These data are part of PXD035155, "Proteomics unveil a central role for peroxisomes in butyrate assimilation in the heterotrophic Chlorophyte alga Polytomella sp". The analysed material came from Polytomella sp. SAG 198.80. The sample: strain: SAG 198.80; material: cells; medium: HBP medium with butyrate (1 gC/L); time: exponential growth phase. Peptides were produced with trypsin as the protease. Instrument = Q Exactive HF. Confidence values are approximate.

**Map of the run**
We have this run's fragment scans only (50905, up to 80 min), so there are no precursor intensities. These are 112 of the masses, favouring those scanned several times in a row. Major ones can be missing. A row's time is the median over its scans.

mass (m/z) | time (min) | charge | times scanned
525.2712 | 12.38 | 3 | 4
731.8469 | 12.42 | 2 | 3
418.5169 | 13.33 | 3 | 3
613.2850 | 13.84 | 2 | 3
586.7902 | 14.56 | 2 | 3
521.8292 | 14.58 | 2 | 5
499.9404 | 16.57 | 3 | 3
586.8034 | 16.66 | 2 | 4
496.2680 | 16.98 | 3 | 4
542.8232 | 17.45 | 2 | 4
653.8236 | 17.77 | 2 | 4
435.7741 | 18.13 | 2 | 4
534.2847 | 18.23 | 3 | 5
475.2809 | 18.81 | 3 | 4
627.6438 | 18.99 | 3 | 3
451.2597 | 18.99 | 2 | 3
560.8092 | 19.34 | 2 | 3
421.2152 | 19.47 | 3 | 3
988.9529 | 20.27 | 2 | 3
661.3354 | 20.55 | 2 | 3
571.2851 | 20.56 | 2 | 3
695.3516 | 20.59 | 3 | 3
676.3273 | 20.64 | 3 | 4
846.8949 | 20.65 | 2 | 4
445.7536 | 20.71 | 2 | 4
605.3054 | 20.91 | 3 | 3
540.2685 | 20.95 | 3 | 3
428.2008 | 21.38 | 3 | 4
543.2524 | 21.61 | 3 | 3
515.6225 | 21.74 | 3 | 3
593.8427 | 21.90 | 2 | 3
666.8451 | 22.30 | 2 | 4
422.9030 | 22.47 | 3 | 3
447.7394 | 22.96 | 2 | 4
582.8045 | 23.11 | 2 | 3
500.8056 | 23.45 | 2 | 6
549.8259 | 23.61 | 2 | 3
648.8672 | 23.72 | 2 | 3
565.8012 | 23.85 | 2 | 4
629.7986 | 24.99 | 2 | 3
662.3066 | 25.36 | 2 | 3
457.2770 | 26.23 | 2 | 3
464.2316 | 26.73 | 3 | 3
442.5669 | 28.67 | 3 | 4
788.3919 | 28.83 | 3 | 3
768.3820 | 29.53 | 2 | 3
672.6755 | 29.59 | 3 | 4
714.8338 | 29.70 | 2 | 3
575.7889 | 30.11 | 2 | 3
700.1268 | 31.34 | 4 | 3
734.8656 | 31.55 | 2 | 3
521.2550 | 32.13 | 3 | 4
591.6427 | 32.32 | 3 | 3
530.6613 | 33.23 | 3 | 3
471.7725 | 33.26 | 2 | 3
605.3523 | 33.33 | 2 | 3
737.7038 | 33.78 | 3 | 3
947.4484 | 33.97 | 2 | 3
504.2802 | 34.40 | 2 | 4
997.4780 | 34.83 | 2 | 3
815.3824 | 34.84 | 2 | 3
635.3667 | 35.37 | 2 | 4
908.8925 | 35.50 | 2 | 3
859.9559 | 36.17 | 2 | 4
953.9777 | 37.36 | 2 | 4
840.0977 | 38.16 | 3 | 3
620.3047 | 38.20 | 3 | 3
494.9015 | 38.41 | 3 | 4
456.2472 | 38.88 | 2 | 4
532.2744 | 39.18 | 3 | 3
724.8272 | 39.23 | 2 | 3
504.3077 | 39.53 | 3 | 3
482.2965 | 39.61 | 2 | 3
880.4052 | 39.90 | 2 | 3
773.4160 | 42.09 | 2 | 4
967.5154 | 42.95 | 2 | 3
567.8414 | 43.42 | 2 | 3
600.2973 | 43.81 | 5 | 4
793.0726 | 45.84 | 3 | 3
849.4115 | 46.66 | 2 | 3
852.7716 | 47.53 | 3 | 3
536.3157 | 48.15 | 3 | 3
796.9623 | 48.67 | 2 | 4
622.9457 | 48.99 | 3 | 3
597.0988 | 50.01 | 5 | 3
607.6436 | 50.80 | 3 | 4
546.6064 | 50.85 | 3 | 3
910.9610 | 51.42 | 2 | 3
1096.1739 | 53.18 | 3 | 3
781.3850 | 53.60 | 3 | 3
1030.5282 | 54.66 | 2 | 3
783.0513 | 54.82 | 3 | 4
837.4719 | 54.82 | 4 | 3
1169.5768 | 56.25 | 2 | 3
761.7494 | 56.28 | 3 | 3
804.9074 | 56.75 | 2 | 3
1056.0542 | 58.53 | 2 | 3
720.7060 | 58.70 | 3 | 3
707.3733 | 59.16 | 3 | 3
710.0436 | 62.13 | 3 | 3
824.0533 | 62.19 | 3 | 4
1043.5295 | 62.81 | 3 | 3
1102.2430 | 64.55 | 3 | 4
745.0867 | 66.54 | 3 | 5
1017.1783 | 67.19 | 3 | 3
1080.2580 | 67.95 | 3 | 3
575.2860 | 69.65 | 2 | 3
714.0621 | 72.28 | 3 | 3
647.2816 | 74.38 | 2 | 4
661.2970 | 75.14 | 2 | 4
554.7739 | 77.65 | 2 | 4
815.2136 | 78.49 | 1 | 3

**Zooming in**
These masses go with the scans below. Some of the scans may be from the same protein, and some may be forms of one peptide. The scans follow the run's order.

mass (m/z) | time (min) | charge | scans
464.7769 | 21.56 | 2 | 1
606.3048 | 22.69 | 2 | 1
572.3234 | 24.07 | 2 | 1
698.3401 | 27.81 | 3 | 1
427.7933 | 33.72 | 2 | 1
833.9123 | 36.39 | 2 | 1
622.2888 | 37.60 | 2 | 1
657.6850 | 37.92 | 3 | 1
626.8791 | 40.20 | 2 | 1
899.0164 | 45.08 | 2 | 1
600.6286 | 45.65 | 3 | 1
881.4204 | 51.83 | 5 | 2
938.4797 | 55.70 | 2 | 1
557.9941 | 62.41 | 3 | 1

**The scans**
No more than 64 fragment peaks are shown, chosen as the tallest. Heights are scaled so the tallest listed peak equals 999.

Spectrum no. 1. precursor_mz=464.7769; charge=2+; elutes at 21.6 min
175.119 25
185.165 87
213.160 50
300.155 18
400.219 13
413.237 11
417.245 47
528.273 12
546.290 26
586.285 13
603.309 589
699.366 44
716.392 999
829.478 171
ID: VAQ(deam)LVIER - fairly high
Source protein: Deoxyuridine 5'-triphosphate nucleotidohydrolase (PPAR00522_LOCUS9159, A0A7S0V2X7, Polytomella parva)
Matched peaks:
175.119: y1
300.155: b3
400.219: y3-NH3
413.237: b4
417.245: y3
829.478: y7

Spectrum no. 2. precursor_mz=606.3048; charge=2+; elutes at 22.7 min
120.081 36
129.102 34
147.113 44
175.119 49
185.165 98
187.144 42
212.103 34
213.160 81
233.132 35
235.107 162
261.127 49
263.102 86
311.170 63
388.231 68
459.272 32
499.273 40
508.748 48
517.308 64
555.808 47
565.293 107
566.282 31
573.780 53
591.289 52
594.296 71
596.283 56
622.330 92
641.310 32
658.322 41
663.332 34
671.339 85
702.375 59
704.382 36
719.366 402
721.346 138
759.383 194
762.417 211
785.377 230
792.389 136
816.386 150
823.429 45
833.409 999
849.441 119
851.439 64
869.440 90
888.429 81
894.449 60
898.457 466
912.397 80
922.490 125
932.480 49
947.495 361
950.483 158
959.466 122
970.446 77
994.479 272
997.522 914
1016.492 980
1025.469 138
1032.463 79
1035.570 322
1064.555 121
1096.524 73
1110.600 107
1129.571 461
ID: M(ox)AAAFLC(cam)NAVK - fairly high
Source protein: RNA helicase (PPAR00522_LOCUS9962, A0A7S0YFI4, Polytomella parva)
Matched peaks:
120.081: imm F
129.102: y1-H2O
147.113: y1
591.289: y5
704.382: y6
851.439: y7
922.490: y8
1064.555: y10

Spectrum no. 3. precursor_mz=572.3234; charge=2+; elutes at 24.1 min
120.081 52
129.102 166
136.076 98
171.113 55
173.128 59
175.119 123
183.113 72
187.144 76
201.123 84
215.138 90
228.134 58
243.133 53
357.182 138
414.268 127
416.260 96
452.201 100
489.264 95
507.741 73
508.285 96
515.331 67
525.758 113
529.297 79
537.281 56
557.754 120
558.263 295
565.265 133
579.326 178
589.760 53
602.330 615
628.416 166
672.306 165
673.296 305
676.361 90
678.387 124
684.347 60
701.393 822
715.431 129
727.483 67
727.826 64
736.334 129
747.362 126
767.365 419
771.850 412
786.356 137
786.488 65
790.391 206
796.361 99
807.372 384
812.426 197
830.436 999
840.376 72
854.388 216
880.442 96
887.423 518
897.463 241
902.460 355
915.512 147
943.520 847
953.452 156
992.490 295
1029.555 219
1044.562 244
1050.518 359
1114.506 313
ID: VTLEVGELQR - high
Source protein: V-type proton ATPase subunit a (PPAR00522_LOCUS17434, A0A7S0VAI9, Polytomella parva)
Matched peaks:
173.128: a2
175.119: y1
183.113: b2-H2O
201.123: b2
416.260: y3
602.330: y5
701.393: y6
812.426: y7-H2O
830.436: y7
943.520: y8
1044.562: y9

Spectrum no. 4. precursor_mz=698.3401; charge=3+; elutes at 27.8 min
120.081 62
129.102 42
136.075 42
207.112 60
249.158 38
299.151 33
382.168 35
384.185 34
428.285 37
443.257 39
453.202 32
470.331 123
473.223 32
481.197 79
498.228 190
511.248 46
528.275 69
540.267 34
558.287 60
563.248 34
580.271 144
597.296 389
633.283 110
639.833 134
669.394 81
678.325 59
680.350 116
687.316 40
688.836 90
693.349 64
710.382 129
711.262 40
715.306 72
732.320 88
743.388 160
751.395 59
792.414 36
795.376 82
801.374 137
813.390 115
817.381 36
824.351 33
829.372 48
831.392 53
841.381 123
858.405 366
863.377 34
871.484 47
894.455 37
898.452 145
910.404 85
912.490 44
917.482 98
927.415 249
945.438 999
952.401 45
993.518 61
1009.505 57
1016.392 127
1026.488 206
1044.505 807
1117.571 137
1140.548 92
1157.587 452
ID: unknown

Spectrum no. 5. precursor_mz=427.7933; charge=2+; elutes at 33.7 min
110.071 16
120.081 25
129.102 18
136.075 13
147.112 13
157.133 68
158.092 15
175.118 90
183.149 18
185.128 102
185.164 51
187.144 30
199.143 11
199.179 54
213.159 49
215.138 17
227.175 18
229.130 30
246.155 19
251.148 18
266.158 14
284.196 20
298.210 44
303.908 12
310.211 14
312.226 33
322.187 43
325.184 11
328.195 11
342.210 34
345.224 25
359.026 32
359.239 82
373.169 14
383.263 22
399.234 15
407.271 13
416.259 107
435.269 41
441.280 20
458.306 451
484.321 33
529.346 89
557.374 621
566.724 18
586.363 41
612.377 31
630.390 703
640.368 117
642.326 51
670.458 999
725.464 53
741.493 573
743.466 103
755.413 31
ID: LAILVLGR - low; else LAIVLLGR - very low
Two adjacent residues could be the other way round.
Source protein: Uncharacterized protein (PPAR00522_LOCUS5827, A0A7S0YAJ8, Polytomella parva), if the peptide is right
Matched peaks for the first candidate:
157.133: a2
158.092: y1-NH3
175.118: y1
185.128: b2
185.164: internal LV-CO
199.179: internal IL-CO
213.159: internal LV
227.175: internal IL
298.210: b3
328.195: y3-NH3
345.224: y3
383.263: internal LVLG
557.374: y5
670.458: y6
741.493: y7

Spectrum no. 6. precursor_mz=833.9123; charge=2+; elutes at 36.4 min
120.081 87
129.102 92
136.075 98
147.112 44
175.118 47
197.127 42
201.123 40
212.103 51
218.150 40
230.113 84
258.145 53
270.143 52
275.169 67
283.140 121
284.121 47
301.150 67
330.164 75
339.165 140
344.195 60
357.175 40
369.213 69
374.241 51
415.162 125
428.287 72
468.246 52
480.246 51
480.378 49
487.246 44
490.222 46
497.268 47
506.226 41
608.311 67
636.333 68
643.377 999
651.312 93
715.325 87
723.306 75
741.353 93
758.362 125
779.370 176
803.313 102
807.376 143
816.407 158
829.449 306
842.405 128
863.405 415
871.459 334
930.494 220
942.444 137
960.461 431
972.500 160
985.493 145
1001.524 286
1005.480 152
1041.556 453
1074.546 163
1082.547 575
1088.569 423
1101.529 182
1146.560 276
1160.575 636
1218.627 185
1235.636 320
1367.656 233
ID: QTAMFSATWPTAVQK - high
Source protein: RNA helicase (PPAR00522_LOCUS9962, A0A7S0YFI4, Polytomella parva)
Matched peaks:
120.081: imm F
129.102: y1-H2O
147.112: y1
212.103: b2-H2O
230.113: b2
258.145: y2-NH3
270.143: internal PTA
275.169: y2
283.140: b3-H2O
284.121: b3-NH3
301.150: b3
369.213: internal PTAV
374.241: y3
415.162: b4-NH3
497.268: internal PTAVQ
643.377: y6
829.449: y7
930.494: y8
1001.524: y9
1088.569: y10
1218.627: y11-NH3
1235.636: y11

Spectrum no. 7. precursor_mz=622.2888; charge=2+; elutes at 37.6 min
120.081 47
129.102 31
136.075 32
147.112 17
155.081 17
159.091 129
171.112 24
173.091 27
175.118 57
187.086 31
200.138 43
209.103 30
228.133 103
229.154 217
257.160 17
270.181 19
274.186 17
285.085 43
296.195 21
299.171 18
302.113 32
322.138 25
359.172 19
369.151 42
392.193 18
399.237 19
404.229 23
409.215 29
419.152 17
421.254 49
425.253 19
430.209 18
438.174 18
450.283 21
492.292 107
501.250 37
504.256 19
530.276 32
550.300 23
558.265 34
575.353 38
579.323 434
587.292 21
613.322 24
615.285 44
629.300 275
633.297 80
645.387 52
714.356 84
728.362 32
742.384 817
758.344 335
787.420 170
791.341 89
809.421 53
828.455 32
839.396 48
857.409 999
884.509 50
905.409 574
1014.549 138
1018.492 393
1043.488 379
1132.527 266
ID: EAWDYSAFVR - high
Source protein: ENTH domain-containing protein (PPAR00522_LOCUS11128, A0A7S0UXI3, Polytomella parva)
Matched peaks:
120.081: imm F
136.075: imm Y
159.091: imm W
173.091: a2
175.118: y1
257.160: y2-NH3
274.186: y2
302.113: internal WD
322.138: internal YSA
359.172: a3
369.151: b3-H2O
404.229: y3-NH3
421.254: y3
492.292: y4
579.323: y5
742.384: y6
839.396: y7-H2O
857.409: y7
1043.488: y8

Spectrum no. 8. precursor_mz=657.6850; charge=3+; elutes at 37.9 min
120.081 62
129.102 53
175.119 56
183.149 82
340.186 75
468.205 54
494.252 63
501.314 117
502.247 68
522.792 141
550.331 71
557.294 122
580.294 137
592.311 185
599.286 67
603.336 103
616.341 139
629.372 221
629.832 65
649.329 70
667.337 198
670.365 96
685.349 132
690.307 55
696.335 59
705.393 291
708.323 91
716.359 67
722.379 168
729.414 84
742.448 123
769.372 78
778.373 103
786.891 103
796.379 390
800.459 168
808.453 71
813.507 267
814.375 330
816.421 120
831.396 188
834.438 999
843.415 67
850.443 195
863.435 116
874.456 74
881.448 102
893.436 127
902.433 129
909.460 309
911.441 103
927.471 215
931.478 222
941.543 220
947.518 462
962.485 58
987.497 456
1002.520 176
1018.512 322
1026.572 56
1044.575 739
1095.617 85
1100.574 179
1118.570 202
ID: EQIDKAEIPIELC(cam)TLAK - fairly high
Source protein: V-type proton ATPase subunit a (PPAR00522_LOCUS17434, A0A7S0VAI9, Polytomella parva)
Matched peaks:
129.102: y1-H2O
340.186: internal EIP
468.205: b4-H2O
522.792: y9++
592.311: y5
667.337: b6-H2O
670.365: y12-H2O++
685.349: b6
705.393: y6
796.379: b7-H2O
816.421: y7-H2O
834.438: y7
909.460: b8-H2O
927.471: b8
947.518: y8
1026.572: y9-H2O
1044.575: y9

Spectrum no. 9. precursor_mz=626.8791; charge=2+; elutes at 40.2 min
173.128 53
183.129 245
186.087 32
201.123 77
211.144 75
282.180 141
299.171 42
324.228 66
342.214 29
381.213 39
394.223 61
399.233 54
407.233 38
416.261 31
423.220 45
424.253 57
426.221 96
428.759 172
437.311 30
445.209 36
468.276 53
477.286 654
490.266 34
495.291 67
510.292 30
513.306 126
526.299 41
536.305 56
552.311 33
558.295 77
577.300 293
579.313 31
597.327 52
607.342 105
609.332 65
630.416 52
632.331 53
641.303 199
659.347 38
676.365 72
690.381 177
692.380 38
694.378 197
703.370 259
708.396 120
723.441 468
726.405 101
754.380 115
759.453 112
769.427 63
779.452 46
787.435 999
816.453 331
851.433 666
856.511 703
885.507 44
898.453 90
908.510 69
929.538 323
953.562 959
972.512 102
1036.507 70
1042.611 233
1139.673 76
ID: IPLLIATDVAAR - fairly high
Source protein: RNA helicase (PPAR00522_LOCUS9962, A0A7S0YFI4, Polytomella parva)
Matched peaks:
211.144: b2
324.228: b3
399.233: y4-NH3
416.261: y4
437.311: b4
513.306: y10-NH3++
632.331: y6
703.370: y7
816.453: y8
929.538: y9
1042.611: y10
1139.673: y11
Looks chimeric with: VTVLGAAGGIGQPLSM(ox)LM(ox)K, charge 3, m/z 625.67; its peaks: b2 201.123, y3 407.233, y6 754.380, y7 851.433, y9 1036.507

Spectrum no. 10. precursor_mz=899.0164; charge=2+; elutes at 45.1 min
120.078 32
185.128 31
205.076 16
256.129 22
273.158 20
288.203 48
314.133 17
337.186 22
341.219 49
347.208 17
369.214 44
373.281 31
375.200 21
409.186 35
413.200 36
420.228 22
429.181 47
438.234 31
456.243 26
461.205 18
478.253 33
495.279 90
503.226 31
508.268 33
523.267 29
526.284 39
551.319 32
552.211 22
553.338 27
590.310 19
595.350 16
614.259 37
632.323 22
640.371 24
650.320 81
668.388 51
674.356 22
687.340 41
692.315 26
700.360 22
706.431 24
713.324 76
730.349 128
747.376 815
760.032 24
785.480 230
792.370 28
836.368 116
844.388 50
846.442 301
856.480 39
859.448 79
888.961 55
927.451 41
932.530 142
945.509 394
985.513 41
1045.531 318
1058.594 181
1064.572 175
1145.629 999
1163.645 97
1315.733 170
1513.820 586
ID: AIVPTGISIVVPPGTYGR - high
Source protein: Deoxyuridine 5'-triphosphate nucleotidohydrolase (PPAR00522_LOCUS9159, A0A7S0V2X7, Polytomella parva)
Matched peaks:
185.128: b2
256.129: internal PTG
369.214: internal PTGI
456.243: internal PTGIS
650.320: y6
730.349: y7-NH3
747.376: y7
846.442: y8
945.509: y9
1058.594: y10
1145.629: y11
1315.733: y13
1513.820: y15

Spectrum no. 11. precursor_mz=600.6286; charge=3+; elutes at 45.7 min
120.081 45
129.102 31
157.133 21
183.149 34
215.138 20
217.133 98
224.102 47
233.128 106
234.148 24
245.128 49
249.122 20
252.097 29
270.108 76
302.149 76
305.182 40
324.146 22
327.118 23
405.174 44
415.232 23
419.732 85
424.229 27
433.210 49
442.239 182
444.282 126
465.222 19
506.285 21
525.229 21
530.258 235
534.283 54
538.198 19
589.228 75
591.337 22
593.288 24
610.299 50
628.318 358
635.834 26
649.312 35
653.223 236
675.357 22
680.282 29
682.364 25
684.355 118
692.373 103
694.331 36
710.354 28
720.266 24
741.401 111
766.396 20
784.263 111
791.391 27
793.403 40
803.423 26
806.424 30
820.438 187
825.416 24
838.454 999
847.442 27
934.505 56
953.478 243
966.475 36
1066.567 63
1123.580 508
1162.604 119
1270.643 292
ID: DGPYPFGLDPIWHGTK - high
Source protein: V-type proton ATPase subunit a (PPAR00522_LOCUS17434, A0A7S0VAI9, Polytomella parva)
Matched peaks:
120.081: imm F
129.102: y1-H2O
217.133: internal PF-CO
245.128: internal PF
252.097: b3-H2O
270.108: b3
302.149: internal PFG
305.182: y3
324.146: internal WH
415.232: internal PFGL
419.732: y7++
424.229: y4-H2O
442.239: y4
530.258: internal PFGLD
534.283: internal PIWH
610.299: y5-H2O
628.318: y5
635.834: y11++
675.357: y12-H2O++
684.355: y12++
741.401: y6
820.438: y7-H2O
838.454: y7
953.478: y8
1066.567: y9
1123.580: y10
1270.643: y11
Looks chimeric with: KDM(ox)M(ox)DMLEFAGLHGVKPMIETFPLSK, charge 5, m/z 600.30; its peaks: y4 444.282, b4 538.198, b5 653.223, b6 784.263

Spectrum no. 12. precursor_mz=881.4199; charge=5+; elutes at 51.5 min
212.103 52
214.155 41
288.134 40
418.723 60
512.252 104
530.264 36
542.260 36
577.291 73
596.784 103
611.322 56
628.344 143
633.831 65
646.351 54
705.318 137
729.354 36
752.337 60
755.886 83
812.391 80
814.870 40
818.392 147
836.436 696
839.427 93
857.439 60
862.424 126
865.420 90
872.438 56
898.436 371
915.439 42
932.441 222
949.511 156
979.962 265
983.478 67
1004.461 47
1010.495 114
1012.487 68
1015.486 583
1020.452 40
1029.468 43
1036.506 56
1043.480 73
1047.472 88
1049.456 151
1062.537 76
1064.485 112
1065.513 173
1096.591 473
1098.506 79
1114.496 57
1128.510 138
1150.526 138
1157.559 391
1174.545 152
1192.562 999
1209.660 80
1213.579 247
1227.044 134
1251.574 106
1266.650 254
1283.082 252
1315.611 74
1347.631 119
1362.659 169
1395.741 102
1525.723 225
ID: unknown

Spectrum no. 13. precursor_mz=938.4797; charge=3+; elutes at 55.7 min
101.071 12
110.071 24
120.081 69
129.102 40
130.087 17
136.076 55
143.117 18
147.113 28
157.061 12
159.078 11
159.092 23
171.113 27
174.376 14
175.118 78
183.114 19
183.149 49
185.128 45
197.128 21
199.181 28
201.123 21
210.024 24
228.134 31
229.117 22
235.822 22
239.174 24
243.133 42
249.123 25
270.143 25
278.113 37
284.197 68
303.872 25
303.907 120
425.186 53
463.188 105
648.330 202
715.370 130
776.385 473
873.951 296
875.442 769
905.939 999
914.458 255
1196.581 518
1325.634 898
ID: IAVILNEFGEETGIESSFVQSSEGIR picked at isotope +2 - fairly high
Source protein: CobW C-terminal domain-containing protein (PPAR00522_LOCUS8493, A0A7S0YEL4, Polytomella parva)
Matched peaks:
101.071: imm Q
120.081: imm F
143.117: internal AV-CO
159.078: internal TG
171.113: internal AV
175.118: y1
185.128: b2
228.134: internal LN
243.133: internal IE
284.197: b3
648.330: y6
776.385: y7
875.442: y8
1196.581: y11
1325.634: y12

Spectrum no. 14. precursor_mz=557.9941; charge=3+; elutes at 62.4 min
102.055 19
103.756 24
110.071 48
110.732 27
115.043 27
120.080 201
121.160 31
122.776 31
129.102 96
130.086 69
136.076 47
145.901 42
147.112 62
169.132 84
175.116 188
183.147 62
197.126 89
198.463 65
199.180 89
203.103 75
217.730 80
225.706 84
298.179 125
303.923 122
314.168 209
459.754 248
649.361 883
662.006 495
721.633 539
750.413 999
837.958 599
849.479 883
ID: TTPIPVTIVTGFLGAGK - fairly high
Source protein: CobW C-terminal domain-containing protein (PPAR00522_LOCUS8493, A0A7S0YEL4, Polytomella parva)
Matched peaks:
120.080: imm F
129.102: y1-H2O
130.086: y1-NH3
147.112: y1
169.132: internal PV-CO
197.126: internal PV
203.103: b2
649.361: y7
750.413: y8
849.479: y9

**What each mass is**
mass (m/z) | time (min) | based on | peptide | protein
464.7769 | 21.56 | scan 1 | VAQ(deam)LVIER | Deoxyuridine 5'-triphosphate nucleotidohydrolase (A0A7S0V2X7)
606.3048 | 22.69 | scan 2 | M(ox)AAAFLC(cam)NAVK | RNA helicase (A0A7S0YFI4)
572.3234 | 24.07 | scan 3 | VTLEVGELQR | V-type proton ATPase subunit a (A0A7S0VAI9)
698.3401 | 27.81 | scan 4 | no label | -
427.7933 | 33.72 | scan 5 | LAILVLGR (only a guess) | Uncharacterized protein (A0A7S0YAJ8), if the peptide is right
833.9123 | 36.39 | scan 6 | QTAMFSATWPTAVQK | RNA helicase (A0A7S0YFI4)
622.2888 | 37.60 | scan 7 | EAWDYSAFVR | ENTH domain-containing protein (A0A7S0UXI3)
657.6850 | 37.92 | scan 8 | EQIDKAEIPIELC(cam)TLAK | V-type proton ATPase subunit a (A0A7S0VAI9)
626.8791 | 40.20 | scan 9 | IPLLIATDVAAR | RNA helicase (A0A7S0YFI4)
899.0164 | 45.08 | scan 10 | AIVPTGISIVVPPGTYGR | Deoxyuridine 5'-triphosphate nucleotidohydrolase (A0A7S0V2X7)
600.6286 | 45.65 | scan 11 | DGPYPFGLDPIWHGTK | V-type proton ATPase subunit a (A0A7S0VAI9)
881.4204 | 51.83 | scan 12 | no label | -
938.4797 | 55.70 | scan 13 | IAVILNEFGEETGIESSFVQSSEGIR picked at isotope +2 | CobW C-terminal domain-containing protein (A0A7S0YEL4)
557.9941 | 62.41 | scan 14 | TTPIPVTIVTGFLGAGK | CobW C-terminal domain-containing protein (A0A7S0YEL4)

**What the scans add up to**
- Scans 1 and 10: 2 peptides of Deoxyuridine 5'-triphosphate nucleotidohydrolase (PPAR00522_LOCUS9159, A0A7S0V2X7, Polytomella parva). These scans cover residues 110-127 and 175-182 of its 209 residues.
- Scans 2, 6 and 9: 3 peptides of RNA helicase (PPAR00522_LOCUS9962, A0A7S0YFI4, Polytomella parva). These scans cover residues 351-376 and 469-480 of its 587 residues.
- Scans 3, 8 and 11: 3 peptides of V-type proton ATPase subunit a (PPAR00522_LOCUS17434, A0A7S0VAI9, Polytomella parva). These scans cover residues 80-96, 297-306 and 534-549 of its 861 residues.
- Scans 13 and 14: 2 peptides of CobW C-terminal domain-containing protein (PPAR00522_LOCUS8493, A0A7S0YEL4, Polytomella parva). These scans cover residues 15-31 and 47-72 of its 445 residues.